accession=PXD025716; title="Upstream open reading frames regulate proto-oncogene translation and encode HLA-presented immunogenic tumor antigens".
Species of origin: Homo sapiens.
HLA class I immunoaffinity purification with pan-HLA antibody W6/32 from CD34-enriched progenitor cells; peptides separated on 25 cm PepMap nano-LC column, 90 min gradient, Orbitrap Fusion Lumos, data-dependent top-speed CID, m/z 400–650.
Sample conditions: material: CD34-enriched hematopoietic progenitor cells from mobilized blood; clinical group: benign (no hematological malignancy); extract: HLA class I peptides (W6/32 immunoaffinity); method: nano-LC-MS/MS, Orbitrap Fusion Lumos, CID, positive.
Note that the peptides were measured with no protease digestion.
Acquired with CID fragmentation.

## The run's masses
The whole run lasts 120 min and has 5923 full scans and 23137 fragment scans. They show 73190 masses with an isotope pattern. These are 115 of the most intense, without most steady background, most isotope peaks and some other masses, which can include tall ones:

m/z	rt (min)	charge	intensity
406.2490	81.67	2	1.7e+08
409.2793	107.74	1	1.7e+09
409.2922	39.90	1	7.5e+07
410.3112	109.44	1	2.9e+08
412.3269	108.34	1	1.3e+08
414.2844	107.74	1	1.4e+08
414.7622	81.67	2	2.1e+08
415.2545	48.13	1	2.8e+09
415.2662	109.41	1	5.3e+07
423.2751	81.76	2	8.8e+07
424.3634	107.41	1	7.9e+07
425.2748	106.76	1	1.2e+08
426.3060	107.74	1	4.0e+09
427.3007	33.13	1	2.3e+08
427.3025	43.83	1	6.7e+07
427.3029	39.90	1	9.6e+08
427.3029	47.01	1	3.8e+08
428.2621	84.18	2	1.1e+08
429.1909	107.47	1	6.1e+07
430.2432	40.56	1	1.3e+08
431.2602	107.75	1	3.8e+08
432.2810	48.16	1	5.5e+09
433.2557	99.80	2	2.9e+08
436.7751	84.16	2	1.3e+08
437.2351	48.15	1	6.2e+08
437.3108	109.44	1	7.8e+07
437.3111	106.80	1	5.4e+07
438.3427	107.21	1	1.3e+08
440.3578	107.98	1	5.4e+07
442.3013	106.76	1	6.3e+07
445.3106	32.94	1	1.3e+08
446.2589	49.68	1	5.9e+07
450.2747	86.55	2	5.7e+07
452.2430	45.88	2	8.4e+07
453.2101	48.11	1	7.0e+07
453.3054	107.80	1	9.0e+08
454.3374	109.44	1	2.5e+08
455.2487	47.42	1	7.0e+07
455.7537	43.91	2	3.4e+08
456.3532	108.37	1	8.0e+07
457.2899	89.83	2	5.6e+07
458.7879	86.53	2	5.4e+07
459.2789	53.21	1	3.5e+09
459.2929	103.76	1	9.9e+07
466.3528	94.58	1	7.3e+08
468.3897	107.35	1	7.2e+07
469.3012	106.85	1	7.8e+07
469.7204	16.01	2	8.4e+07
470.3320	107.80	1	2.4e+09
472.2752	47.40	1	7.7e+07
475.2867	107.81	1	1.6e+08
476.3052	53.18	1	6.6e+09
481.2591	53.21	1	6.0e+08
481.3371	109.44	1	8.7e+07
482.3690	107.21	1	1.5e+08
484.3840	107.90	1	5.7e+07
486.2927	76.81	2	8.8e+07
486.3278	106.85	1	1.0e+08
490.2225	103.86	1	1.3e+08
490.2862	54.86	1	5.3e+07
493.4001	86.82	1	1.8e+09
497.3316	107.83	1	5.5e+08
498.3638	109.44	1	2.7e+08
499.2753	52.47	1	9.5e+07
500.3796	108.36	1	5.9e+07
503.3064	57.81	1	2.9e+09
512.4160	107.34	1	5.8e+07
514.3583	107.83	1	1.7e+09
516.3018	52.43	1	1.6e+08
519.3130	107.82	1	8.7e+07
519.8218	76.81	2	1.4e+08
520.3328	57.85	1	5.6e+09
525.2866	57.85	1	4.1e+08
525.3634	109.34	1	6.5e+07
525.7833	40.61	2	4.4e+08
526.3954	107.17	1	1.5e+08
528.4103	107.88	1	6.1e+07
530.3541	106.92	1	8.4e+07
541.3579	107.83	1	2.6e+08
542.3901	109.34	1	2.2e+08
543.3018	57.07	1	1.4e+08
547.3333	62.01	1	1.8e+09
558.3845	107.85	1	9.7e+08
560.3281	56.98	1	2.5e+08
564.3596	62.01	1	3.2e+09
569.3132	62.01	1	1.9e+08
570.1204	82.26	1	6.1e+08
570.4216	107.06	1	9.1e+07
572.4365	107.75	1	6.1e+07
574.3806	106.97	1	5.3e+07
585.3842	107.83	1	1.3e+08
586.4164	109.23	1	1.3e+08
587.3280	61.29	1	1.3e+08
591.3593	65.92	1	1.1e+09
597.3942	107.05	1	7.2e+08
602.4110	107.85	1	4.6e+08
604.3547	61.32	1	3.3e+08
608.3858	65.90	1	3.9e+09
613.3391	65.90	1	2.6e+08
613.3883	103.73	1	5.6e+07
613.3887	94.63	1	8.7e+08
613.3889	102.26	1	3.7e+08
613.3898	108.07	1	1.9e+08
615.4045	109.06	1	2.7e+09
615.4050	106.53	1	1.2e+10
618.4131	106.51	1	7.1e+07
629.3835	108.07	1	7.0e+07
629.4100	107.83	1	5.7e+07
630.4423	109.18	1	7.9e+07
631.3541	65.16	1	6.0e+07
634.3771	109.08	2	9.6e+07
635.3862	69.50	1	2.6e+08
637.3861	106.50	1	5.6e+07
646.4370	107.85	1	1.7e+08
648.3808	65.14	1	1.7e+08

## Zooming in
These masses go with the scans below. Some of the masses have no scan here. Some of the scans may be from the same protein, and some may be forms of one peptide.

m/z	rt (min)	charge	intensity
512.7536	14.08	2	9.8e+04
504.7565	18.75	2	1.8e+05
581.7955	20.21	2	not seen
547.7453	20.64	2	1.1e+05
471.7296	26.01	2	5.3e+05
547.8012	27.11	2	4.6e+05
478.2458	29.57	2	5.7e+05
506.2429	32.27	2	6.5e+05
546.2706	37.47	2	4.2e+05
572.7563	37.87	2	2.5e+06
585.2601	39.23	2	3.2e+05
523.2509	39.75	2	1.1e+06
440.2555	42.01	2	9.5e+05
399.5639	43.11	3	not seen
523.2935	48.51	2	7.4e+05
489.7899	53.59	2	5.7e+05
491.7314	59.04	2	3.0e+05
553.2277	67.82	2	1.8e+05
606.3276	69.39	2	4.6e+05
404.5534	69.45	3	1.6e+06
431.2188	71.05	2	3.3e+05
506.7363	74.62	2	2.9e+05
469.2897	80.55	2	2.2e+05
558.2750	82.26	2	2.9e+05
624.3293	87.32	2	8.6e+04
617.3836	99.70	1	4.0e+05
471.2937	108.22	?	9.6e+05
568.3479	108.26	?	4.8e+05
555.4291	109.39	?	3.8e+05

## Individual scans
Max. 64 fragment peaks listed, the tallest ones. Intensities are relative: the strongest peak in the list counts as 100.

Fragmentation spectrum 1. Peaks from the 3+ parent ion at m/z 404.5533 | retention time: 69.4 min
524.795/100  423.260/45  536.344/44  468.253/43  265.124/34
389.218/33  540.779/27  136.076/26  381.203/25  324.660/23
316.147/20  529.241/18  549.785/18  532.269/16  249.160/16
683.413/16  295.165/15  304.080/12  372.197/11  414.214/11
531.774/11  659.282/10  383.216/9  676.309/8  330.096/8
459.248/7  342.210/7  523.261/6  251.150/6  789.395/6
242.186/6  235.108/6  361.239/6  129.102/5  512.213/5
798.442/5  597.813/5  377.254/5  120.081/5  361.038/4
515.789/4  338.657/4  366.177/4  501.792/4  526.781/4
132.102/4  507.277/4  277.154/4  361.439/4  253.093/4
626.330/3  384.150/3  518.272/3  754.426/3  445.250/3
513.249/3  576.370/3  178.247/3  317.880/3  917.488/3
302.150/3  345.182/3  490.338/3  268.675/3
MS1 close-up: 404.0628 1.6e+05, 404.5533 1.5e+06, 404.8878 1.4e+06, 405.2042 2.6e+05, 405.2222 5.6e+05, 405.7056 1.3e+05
Possible sequences:
1) YLHDFLKYL [99%]
Annotation: immonium F = 120.08, y1 = 132.10, immonium Y = 136.08, internal LK = 242.19, a2 = 249.16, internal LH = 251.15, internal HD = 253.09, b4++ = 265.12, y4++ = 268.68, b2 = 277.15, y2 = 295.17, b5++ = 338.66, y5++ = 342.21, internal LHD = 366.18, b3 = 414.21, y3 = 423.26, b7++ = 459.25, y7++ = 468.25, internal LHDF = 513.25, y8-H2O++ = 515.79, y8++ = 524.80, b4 = 529.24, b8-H2O++ = 531.77, b8-NH3++ = 532.27, y4 = 536.34, b8++ = 540.78, b5 = 676.31, y5 = 683.41, b6 = 789.40, y6 = 798.44, b7 = 917.49

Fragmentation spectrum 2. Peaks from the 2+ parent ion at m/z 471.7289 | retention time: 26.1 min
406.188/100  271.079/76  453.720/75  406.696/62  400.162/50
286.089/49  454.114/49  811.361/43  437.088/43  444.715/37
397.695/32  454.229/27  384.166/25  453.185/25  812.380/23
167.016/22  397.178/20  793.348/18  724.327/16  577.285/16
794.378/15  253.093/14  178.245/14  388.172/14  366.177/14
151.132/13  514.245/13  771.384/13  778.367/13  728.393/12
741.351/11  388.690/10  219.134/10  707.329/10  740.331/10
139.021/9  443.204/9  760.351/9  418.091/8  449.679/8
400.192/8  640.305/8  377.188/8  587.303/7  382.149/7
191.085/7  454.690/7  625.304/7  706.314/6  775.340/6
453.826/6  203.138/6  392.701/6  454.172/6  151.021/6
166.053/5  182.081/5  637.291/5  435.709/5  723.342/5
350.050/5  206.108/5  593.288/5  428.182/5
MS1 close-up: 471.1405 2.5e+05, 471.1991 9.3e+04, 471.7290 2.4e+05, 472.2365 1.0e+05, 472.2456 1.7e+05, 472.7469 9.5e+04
Possible sequences:
1) EHVPSSSSI [99%]
Annotation: y2 = 219.13, b3 = 366.18, b8-H2O++ = 397.18, b8++ = 406.19, y6 = 577.29, b6 = 637.29, b7-H2O = 706.31, b7 = 724.33, b8-H2O = 793.35, b8 = 811.36

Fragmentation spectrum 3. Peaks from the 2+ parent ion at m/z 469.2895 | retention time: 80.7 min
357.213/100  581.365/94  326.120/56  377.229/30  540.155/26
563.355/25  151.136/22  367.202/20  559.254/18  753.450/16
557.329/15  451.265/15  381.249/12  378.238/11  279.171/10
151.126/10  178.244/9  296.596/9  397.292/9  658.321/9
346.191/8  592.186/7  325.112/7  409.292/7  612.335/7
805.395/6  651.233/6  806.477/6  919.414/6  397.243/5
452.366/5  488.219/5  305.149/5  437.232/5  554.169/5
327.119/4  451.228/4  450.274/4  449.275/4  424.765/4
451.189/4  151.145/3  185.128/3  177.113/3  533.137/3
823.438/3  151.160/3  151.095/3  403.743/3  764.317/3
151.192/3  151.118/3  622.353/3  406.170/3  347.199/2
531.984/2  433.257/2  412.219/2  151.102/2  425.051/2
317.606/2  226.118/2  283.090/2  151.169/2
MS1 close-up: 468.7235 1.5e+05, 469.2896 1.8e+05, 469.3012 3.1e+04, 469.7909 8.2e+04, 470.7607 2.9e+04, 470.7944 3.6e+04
Possible sequences:
1) ALPVSLPQI [99%]
Annotation: b2 = 185.13, internal PQ = 226.12, y3 = 357.21, b4 = 381.25, internal LPVS = 397.24, b5-H2O = 450.27, y5 = 557.33, b6-H2O = 563.36, b6 = 581.37, internal PVSLPQ = 622.35, y7 = 753.45, b8 = 806.48

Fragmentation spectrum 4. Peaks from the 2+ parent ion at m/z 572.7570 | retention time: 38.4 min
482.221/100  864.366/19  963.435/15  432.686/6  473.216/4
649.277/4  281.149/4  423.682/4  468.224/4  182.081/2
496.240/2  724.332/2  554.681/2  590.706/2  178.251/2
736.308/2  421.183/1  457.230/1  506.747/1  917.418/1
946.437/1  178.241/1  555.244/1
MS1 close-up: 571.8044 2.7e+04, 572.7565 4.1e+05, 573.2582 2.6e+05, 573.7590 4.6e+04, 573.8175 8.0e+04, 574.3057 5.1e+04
Possible sequences:
1) HPDAPMSQVY [99%]
Annotation: y1 = 182.08, y2 = 281.15, b4 = 421.18, b8-H2O++ = 423.68, b8++ = 432.69, b9-H2O++ = 473.22, b9++ = 482.22, y4 = 496.24, b6 = 649.28, y6 = 724.33, b7 = 736.31, b8 = 864.37, b9 = 963.44

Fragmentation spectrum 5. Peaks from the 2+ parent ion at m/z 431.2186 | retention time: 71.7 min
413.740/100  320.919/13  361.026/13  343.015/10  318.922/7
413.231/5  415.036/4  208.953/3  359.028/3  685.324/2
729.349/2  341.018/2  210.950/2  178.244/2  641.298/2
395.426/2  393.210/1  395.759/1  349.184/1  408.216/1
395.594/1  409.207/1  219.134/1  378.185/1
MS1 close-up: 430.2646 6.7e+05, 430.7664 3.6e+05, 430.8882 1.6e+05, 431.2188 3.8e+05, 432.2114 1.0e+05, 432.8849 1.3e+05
Possible sequences: unknown

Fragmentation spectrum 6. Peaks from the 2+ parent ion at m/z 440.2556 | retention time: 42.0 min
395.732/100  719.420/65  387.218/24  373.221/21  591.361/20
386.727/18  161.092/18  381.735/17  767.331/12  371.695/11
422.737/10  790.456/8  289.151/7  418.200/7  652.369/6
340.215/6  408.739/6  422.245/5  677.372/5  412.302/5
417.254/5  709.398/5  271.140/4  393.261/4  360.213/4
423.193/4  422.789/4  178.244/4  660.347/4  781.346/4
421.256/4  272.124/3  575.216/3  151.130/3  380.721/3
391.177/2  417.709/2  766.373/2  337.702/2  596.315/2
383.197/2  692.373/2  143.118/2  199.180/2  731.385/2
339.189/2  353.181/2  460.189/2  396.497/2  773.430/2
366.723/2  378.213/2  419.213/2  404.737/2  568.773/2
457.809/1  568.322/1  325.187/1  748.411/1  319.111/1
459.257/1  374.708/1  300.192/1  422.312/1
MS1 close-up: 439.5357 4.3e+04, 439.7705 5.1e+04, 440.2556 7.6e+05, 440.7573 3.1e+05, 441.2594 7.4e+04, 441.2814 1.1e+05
Possible sequences:
1) GLLHGLQAA [99%]
Annotation: a2 = 143.12, y2 = 161.09, y3-H2O = 271.14, y3-NH3 = 272.12, y3 = 289.15, b7++ = 360.21, b8-H2O++ = 386.73, b8-NH3++ = 387.22, a4 = 393.26, b8++ = 395.73, b4 = 421.26, y5 = 459.26, b6 = 591.36, y6 = 596.32, y7-NH3 = 692.37, y7 = 709.40, b7 = 719.42, b8-NH3 = 773.43, b8 = 790.46

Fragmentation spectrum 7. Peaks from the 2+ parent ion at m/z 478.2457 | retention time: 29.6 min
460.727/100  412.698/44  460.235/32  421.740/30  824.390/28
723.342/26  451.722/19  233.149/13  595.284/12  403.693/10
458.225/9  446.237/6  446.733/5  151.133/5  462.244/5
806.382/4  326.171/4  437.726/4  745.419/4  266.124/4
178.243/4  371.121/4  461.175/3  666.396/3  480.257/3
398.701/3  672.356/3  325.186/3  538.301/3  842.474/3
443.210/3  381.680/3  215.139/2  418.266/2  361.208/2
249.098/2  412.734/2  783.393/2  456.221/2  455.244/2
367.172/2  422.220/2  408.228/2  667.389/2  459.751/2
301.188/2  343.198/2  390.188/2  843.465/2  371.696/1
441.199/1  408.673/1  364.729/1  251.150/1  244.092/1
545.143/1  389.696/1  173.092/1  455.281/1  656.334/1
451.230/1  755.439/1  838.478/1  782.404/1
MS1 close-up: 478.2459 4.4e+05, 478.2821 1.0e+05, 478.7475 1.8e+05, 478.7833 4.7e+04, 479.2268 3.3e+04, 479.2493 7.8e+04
Possible sequences:
1) HQTLDQTL [99%]
Annotation: y2-H2O = 215.14, y2 = 233.15, b2-NH3 = 249.10, b2 = 266.12, y3-H2O = 343.20, y3 = 361.21, b3 = 367.17, b7-H2O++ = 403.69, b7++ = 412.70, y4-H2O = 458.23, b4-H2O = 462.24, b4 = 480.26, b5 = 595.28, y6-H2O = 672.36, b6 = 723.34, b7-H2O = 806.38, b7 = 824.39

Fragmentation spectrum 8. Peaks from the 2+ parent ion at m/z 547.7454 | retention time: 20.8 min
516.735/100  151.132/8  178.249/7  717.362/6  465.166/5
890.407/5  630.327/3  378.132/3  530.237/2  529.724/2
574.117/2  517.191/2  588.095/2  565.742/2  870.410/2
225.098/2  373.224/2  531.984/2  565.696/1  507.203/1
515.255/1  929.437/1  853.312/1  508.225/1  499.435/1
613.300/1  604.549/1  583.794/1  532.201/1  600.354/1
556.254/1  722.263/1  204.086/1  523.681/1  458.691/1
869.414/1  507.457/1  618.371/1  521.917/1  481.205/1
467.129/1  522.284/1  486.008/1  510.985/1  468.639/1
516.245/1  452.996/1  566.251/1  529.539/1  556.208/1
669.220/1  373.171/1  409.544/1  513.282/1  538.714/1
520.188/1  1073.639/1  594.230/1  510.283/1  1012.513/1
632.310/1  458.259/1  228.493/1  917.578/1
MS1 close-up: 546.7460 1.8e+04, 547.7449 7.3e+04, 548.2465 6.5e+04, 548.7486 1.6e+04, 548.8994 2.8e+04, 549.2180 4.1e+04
Possible sequences:
1) KIMEQSPDM[+15.9949] [90%]
Annotation: b3 = 373.22, y3 = 378.13, y4 = 465.17, b5-NH3 = 613.30, b5 = 630.33, b6 = 717.36, y6 = 722.26, y7 = 853.31, b8 = 929.44

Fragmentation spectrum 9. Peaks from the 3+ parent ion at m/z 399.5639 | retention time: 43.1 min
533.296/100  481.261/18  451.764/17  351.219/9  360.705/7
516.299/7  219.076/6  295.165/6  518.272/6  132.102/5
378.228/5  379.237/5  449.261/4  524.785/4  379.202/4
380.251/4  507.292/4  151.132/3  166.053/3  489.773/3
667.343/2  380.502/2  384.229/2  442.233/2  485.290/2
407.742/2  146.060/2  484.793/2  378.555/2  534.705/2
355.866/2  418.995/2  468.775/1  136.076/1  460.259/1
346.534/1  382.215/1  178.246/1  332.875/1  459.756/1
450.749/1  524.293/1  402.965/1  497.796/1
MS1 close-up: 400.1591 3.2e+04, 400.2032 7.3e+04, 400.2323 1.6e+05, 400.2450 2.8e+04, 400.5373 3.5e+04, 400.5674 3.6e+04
Possible sequences:
1) TRQKQLFYL [90%]
Annotation: y1 = 132.10, immonium Y = 136.08, y2 = 295.17, b6++ = 378.23, y3 = 442.23, b7++ = 451.76, b8-H2O++ = 524.29, b8-NH3++ = 524.79, b8++ = 533.30

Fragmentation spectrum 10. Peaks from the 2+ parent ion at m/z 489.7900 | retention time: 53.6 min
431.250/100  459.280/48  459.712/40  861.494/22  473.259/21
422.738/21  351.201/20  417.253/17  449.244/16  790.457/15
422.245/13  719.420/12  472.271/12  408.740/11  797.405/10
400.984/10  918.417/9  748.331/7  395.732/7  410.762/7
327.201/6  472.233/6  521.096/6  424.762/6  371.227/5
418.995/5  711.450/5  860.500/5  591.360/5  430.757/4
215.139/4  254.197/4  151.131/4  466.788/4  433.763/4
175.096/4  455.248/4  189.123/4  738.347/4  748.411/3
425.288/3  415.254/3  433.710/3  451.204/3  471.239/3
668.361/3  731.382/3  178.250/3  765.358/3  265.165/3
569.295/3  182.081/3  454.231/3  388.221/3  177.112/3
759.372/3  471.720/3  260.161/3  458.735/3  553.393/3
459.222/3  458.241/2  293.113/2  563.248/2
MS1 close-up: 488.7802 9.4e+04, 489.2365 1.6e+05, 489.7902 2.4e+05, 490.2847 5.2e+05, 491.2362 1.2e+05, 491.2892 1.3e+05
Against scan 6, the neutral mass is about 99.07 Da heavier. Shared peaks include that scan's b6, b7, b8 and b8++. Shifted by that mass: that scan's y2 to 260.16 (y3 here), y3 to 388.22 (y4 here).
Possible sequences:
1) GLLHGLQAAV [90%]
Annotation: y2 = 189.12, y3 = 260.16, y4 = 388.22, b8++ = 395.73, b9-H2O++ = 422.25, b9-NH3++ = 422.74, b9++ = 431.25, b6 = 591.36, b7 = 719.42, b8 = 790.46, b9 = 861.49

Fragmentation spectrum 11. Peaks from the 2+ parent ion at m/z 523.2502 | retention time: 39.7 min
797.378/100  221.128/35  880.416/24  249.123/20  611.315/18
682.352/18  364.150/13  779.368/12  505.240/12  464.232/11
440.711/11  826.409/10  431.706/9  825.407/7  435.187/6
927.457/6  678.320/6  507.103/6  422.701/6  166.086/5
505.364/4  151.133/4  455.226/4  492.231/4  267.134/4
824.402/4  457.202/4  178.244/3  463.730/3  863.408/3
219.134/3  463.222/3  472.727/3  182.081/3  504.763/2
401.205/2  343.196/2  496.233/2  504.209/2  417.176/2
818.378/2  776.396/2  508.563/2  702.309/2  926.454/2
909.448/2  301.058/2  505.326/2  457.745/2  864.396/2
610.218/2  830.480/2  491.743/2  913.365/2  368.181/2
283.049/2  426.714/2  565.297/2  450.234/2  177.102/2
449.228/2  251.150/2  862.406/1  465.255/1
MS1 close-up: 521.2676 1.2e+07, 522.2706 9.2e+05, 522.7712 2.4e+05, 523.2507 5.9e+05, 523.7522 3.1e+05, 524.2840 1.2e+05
Possible sequences:
1) TFDASRTTF [99%]
Annotation: y1 = 166.09, a2 = 221.13, b2 = 249.12, y2 = 267.13, b3 = 364.15, y3 = 368.18, b4-H2O = 417.18, b8-H2O++ = 431.71, b4 = 435.19, b8++ = 440.71, y8++ = 472.73, b5-H2O = 504.21, y5 = 611.32, b6 = 678.32, y6 = 682.35, b7 = 779.37, y7 = 797.38, b8-H2O = 862.41, b8 = 880.42

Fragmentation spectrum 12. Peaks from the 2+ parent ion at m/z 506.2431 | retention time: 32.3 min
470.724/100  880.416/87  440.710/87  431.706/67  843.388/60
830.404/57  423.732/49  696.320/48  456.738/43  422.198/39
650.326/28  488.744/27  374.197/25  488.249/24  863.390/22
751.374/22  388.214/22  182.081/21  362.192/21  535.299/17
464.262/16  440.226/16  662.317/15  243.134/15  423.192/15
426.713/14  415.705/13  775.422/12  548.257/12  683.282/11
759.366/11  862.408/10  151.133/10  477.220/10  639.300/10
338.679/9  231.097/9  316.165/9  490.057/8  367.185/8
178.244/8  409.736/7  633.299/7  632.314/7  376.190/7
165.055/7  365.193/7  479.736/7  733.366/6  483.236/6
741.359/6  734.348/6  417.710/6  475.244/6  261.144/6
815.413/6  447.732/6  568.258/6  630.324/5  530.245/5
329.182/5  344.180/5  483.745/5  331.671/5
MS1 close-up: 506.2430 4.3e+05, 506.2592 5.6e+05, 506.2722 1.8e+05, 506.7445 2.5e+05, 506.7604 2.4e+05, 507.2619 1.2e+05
Possible sequences:
1) APFGEKEAY [99%]
Annotation: y1 = 182.08, b3 = 316.17, internal KEA = 329.18, b8++ = 415.71, y7++ = 422.20, y8++ = 470.72, b6 = 630.32, y5 = 639.30, y6 = 696.32, b7-H2O = 741.36, b7 = 759.37, b8 = 830.40, y7 = 843.39
Likely interfering peptide: QHVVADTEL [z=2] - y2 = 261.14, y3 = 362.19, b3 = 365.19, b4 = 464.26, y4 = 477.22, b5 = 535.30, y5 = 548.26, b6 = 650.33, b7 = 751.37, b8 = 880.42

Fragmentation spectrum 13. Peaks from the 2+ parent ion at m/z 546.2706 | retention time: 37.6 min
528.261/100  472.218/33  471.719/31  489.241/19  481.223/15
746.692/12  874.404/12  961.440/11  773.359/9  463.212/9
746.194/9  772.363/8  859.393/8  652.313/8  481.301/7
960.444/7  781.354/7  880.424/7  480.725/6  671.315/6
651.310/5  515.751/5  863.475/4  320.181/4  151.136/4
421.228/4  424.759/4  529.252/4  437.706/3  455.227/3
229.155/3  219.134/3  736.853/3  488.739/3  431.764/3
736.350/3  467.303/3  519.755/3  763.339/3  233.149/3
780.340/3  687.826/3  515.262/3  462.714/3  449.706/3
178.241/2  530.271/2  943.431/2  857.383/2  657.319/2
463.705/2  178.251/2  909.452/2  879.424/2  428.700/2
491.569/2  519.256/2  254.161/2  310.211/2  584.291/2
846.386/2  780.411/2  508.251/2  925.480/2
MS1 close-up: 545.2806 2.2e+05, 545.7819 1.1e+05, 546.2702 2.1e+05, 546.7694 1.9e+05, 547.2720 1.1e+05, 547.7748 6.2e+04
Possible sequences:
1) HLQEYTSTL [99%]
Annotation: y2 = 233.15, y3 = 320.18, y4 = 421.23, b8-H2O++ = 471.72, b8-H2O++ 13C = 472.22, b8++ = 480.73, b4 = 508.25, y5 = 584.29, b5 = 671.32, b6 = 772.36, b7 = 859.39, b8 = 960.44
Likely interfering peptide: RPFEDQTSL [z=2] - y2 = 219.13, b2 = 254.16, b4 = 530.27, b6 = 773.36, b7 = 874.40, b8 = 961.44

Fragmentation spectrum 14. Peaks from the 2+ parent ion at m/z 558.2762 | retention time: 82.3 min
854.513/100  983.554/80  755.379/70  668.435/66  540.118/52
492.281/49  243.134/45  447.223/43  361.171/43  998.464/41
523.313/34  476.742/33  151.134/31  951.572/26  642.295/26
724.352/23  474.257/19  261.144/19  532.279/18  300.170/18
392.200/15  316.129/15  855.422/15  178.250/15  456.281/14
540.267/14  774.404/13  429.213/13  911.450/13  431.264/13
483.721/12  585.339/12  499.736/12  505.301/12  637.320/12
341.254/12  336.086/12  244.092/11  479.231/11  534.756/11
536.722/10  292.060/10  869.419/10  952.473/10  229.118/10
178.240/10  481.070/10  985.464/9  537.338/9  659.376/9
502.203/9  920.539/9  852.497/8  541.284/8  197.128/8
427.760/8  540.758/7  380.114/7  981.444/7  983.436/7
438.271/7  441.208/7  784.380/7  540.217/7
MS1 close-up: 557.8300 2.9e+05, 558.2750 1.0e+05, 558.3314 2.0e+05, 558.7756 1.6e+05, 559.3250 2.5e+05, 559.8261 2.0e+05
Possible sequences:
1) FLMSYLNEV [99%]
Annotation: y2-H2O = 229.12, y3 = 361.17, b3 = 392.20, y4 = 474.26, b4 = 479.23, y5 = 637.32, b5 = 642.30, y6 = 724.35, b6 = 755.38, b7 = 869.42, b8-NH3 = 981.44, b8 = 998.46
Likely interfering peptide: KVLDVLWEL [z=2] - y2 = 261.14, b3 = 341.25, y3 = 447.22, b4 = 456.28, y5 = 659.38, b6 = 668.44, y6 = 774.40, b7 = 854.51, b8 = 983.55

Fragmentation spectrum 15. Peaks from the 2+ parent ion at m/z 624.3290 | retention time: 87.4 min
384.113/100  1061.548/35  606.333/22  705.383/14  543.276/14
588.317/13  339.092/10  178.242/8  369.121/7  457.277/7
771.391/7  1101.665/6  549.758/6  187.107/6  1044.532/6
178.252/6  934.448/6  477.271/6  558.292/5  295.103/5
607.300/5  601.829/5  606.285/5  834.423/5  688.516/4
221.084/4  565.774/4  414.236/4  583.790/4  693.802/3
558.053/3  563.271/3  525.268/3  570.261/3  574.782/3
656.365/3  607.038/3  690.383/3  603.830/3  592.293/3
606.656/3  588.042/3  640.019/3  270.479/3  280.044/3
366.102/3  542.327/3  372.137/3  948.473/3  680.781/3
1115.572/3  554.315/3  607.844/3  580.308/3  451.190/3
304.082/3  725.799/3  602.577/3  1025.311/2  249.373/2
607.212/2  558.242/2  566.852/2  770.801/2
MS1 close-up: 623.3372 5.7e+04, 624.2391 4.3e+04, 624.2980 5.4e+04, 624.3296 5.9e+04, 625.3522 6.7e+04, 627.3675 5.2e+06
Possible sequences:
1) SLLYDLENLPA [99%]
Annotation: y2 = 187.11, y4 = 414.24, b4 = 477.27, y5-H2O = 525.27, y5 = 543.28, b5 = 592.29, y6 = 656.37, b6 = 705.38, y7 = 771.39, b7 = 834.42, y8 = 934.45, b8 = 948.47, b9-NH3 = 1044.53, b9 = 1061.55

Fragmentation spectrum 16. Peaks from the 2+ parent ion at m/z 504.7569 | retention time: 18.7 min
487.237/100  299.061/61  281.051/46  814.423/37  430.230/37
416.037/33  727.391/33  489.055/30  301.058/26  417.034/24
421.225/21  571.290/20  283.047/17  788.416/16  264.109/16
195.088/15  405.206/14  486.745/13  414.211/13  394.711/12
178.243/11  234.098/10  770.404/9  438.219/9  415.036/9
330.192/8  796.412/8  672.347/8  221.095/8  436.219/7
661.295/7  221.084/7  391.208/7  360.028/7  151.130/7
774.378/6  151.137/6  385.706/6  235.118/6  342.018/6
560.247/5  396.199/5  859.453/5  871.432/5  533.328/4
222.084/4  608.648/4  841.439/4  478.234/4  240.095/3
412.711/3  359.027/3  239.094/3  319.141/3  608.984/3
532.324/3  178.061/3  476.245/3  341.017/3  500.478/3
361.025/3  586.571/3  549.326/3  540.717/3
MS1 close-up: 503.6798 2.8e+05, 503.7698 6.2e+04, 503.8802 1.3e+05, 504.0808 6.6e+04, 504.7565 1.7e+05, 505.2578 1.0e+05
Possible sequences:
1) GHSRPPGVAM [99%]
Annotation: b2 = 195.09, y2 = 221.10, b3-H2O = 264.11, b8-H2O++ = 385.71, b8++ = 394.71, b9-H2O++ = 421.23, b9++ = 430.23, b4 = 438.22, y9++ = 476.25, y6 = 571.29, y7 = 727.39, b8-H2O = 770.40, b8 = 788.42, y8-H2O = 796.41, y8 = 814.42, b9-H2O = 841.44, b9 = 859.45

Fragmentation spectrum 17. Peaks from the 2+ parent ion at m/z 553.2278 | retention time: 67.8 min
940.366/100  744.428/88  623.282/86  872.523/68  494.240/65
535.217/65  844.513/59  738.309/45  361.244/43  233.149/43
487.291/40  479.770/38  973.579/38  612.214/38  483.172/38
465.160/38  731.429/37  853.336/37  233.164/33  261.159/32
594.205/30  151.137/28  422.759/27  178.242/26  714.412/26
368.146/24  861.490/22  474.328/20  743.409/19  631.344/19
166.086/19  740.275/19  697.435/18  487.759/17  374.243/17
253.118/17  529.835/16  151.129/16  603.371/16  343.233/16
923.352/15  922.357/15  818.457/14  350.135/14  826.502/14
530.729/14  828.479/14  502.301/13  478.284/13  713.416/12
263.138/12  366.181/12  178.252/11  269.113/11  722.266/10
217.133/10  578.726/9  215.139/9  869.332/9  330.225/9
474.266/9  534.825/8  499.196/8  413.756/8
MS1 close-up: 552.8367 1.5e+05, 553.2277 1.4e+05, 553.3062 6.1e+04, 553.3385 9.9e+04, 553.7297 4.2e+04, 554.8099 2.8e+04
Possible sequences:
1) FAFQEDDSF [99%]
Annotation: y1 = 166.09, y2 = 253.12, y3-H2O = 350.14, b3 = 366.18, y3 = 368.15, y4-H2O = 465.16, y4 = 483.17, b4 = 494.24, y5-H2O = 594.21, y5 = 612.21, b5 = 623.28, y6-H2O = 722.27, b6 = 738.31, y6 = 740.28, b7 = 853.34, y7-H2O = 869.33, b8-H2O = 922.36, b8 = 940.37
Likely interfering peptide: FLIQEIKTL [z=2] - y2 = 233.15, b2 = 261.16, y3 = 361.24, b3 = 374.24, y4 = 474.33, b4 = 502.30, y5 = 603.37, b5 = 631.34, y6 = 731.43, b6 = 744.43, y7 = 844.51, b7 = 872.52

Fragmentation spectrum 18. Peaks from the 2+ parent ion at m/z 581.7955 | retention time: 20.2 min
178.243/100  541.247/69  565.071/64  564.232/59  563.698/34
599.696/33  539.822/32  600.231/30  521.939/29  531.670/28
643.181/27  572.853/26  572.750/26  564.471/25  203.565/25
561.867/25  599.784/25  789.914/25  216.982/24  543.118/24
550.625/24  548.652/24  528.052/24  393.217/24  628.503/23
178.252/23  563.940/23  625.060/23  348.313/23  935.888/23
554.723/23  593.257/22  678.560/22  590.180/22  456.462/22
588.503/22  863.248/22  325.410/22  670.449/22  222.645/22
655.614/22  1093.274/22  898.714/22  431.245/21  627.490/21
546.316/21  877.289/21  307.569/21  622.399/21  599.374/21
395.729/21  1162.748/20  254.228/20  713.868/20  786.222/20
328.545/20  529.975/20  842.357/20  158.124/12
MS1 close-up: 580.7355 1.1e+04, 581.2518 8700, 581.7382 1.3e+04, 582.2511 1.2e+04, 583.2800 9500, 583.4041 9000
Possible sequences: no peptide assigned

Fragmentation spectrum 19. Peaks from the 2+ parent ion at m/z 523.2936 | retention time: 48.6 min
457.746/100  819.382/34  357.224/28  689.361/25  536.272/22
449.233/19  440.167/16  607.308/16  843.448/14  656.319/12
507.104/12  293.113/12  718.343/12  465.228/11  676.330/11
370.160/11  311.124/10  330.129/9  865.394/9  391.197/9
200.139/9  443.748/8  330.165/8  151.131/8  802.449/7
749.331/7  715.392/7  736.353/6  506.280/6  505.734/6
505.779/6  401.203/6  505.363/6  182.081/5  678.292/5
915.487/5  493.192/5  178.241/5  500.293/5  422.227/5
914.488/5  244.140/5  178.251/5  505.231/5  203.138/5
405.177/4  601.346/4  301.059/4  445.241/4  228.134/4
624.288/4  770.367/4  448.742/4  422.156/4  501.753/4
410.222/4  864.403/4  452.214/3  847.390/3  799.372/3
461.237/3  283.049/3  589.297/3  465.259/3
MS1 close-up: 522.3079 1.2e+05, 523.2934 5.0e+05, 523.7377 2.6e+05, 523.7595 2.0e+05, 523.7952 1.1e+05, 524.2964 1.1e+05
Possible sequences:
1) SRIPFNQAL [99%]
Annotation: y2 = 203.14, b2 = 244.14, b3 = 357.22, b7++ = 422.23, y4 = 445.24, b8-H2O++ = 448.74, b8-NH3++ = 449.23, b8++ = 457.75, b5 = 601.35, y6 = 689.36, b6 = 715.39, y7 = 802.45, b7 = 843.45, b8 = 914.49, b8 13C = 915.49
Likely interfering peptide: SATYIAEEY [z=2] - y1 = 182.08, y2 = 311.12, y3 = 440.17, b5 = 536.27, b6 = 607.31, y5 = 624.29, b7 = 736.35, b8 = 865.39

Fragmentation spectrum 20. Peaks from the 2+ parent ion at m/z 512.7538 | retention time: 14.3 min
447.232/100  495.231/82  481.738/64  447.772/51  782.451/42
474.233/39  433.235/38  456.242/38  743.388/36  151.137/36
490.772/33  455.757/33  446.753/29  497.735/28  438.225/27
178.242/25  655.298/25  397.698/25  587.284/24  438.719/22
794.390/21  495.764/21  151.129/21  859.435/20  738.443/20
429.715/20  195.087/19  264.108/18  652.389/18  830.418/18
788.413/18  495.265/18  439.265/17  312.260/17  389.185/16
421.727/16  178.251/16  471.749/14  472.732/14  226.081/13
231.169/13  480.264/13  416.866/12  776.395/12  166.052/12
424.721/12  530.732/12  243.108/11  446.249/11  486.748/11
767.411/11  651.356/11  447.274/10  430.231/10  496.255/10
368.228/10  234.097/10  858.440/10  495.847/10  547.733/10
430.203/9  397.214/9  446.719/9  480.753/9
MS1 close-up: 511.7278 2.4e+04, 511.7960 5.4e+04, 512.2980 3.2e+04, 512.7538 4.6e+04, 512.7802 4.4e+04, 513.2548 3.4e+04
Against scan 16, this peptide measures about 15.99 Da heavier. Shared peaks include that scan's b2, b4, b8 and b9++. Shifted by that mass: scan 16's y6 to 587.28, y7 to 743.39, y8 to 830.42.
Possible sequences:
1) GHSRPPGVAM[+15.9949] [90%]
Annotation: y1 = 166.05, b2 = 195.09, b3-H2O = 264.11, b9++ = 430.23, b4 = 438.23, precursor-CH4SO++ = 480.75, y6 = 587.28, y7 = 743.39, b8 = 788.41, y8 = 830.42
Likely interfering peptide: TRDGRVHAL [z=2] - b4 = 430.20, y4 = 439.27, y6 = 652.39, y7 = 767.41

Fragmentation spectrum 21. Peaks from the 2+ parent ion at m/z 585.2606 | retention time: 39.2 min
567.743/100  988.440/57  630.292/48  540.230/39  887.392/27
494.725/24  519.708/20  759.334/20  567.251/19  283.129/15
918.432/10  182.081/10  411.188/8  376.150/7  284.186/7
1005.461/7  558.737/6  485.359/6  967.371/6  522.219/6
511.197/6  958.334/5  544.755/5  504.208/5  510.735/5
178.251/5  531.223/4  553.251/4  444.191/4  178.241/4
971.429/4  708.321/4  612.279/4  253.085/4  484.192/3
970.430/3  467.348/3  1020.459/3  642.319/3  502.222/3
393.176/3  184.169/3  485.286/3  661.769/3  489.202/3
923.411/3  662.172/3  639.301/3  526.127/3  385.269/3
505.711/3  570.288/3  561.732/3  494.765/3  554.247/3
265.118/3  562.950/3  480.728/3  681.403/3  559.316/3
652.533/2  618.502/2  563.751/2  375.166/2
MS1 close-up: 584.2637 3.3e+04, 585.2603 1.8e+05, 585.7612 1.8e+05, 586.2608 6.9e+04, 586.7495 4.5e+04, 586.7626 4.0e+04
Possible sequences:
1) MPSQSVEQTY [99%]
Annotation: y1 = 182.08, y2-H2O = 265.12, y2 = 283.13, y3-H2O = 393.18, y3 = 411.19, b4 = 444.19, y4-H2O = 522.22, b5 = 531.22, y4 = 540.23, b6-H2O = 612.28, b6 = 630.29, y5 = 639.30, y6-H2O = 708.32, b7 = 759.33, b8 = 887.39, y8-H2O = 923.41, b9-H2O = 970.43, b9-H2O 13C = 971.43, b9 = 988.44, y9-H2O = 1020.46

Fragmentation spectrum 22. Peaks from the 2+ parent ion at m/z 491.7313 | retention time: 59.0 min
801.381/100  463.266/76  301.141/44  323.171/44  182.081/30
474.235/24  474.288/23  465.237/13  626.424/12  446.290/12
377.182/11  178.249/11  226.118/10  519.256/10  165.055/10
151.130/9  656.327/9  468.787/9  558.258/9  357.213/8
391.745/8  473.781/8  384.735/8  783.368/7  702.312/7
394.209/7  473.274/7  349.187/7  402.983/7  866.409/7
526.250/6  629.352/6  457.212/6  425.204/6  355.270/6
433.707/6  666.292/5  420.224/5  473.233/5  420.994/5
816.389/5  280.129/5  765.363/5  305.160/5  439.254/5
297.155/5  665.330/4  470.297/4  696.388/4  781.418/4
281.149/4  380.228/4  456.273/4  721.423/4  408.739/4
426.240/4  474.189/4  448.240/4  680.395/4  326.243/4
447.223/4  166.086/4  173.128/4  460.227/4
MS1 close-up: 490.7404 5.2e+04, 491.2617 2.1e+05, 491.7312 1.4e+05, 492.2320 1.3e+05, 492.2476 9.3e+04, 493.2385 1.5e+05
Possible sequences:
1) LPDMTGSVY [99%]
Annotation: y1 = 182.08, y2 = 281.15, y4 = 425.20, b4 = 457.21, y5 = 526.25, b5 = 558.26, b7 = 702.31, b8-H2O = 783.37, b8 = 801.38

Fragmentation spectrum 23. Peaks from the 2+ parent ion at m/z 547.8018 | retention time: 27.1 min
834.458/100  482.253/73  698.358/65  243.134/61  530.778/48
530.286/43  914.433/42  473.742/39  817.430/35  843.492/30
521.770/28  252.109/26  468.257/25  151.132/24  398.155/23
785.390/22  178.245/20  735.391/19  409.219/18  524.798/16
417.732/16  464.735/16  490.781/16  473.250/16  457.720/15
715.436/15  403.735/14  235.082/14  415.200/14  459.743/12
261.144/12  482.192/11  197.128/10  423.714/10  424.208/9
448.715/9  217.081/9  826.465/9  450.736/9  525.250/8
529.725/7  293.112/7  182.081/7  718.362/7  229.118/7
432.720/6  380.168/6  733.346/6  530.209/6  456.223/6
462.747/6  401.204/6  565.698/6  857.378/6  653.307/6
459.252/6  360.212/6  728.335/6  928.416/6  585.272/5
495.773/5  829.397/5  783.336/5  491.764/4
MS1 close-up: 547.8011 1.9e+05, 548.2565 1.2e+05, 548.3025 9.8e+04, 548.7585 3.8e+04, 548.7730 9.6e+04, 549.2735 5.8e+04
Possible sequences:
1) NHQKNLVEL [99%]
Annotation: internal VE = 229.12, b2-NH3 = 235.08, y2-H2O = 243.13, b2 = 252.11, y2 = 261.14, y3 = 360.21, b3 = 380.17, b7-NH3++ = 409.22, b7++ = 417.73, b8-H2O++ = 473.25, b8-NH3++ = 473.74, b8++ = 482.25, y8++ = 490.78, y6 = 715.44, b6-NH3 = 718.36, b6 = 735.39, b7-NH3 = 817.43, y7-NH3 = 826.47, b7 = 834.46, y7 = 843.49

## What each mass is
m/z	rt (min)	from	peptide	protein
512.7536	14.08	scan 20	GHSRPPGVAM[+15.9949]	LYL1
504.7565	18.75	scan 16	GHSRPPGVAM	LYL1
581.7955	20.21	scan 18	unlabelled	-
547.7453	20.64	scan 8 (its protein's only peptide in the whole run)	KIMEQSPDM[+15.9949]	SOX4 (or a close relative) (rests on one peptide)
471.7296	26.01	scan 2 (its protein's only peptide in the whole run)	EHVPSSSSI	BNIP3L (rests on one peptide)
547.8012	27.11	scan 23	NHQKNLVEL	PDCD11
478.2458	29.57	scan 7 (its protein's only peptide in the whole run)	HQTLDQTL	TPM4 (rests on one peptide)
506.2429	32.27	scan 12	APFGEKEAY	RASAL3
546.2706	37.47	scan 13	HLQEYTSTL	SAMSN1
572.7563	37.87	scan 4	HPDAPMSQVY	MORF4L1 (or a close relative)
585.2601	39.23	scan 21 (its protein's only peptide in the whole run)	MPSQSVEQTY	AFF1 (rests on one peptide)
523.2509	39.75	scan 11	TFDASRTTF	NUMB
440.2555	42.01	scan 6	GLLHGLQAA	ARHGEF2
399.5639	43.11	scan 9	TRQKQLFYL	MORF4L1
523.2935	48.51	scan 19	SRIPFNQAL	DDX20
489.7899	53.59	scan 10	GLLHGLQAAV	ARHGEF2
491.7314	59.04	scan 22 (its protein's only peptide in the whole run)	LPDMTGSVY	UBAP2 (rests on one peptide)
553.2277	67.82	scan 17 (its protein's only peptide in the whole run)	FAFQEDDSF	MTFR2 (rests on one peptide)
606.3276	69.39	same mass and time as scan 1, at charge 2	YLHDFLKYL	MORF4L1 (or a close relative)
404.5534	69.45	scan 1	YLHDFLKYL	MORF4L1 (or a close relative)
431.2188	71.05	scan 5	unlabelled	-
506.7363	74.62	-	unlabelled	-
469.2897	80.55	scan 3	ALPVSLPQI	DDX20
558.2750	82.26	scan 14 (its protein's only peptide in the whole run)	FLMSYLNEV	TGFBRAP1 (rests on one peptide)
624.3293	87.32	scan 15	SLLYDLENLPA	ARPC2
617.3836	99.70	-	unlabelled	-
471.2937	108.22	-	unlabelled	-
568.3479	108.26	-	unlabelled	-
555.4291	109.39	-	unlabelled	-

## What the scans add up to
- Scans 1, 4 and 9: 3 peptides of Mortality factor 4-like protein 1 (MORF4L1, Q9UBU8). These scans cover residues 215-223, 288-297 and 329-337 of its 362 residues. 2 of the peptides could also come from a close relative.
- Scans 3 and 19: 2 peptides of Probable ATP-dependent RNA helicase DDX20 (DDX20, Q9UHI6). These scans cover residues 305-313 and 567-575 of its 824 residues.
- Scans 6 and 10: 2 peptides of Rho guanine nucleotide exchange factor 2 (ARHGEF2, Q92974). These scans cover residues 747-756 of its 986 residues.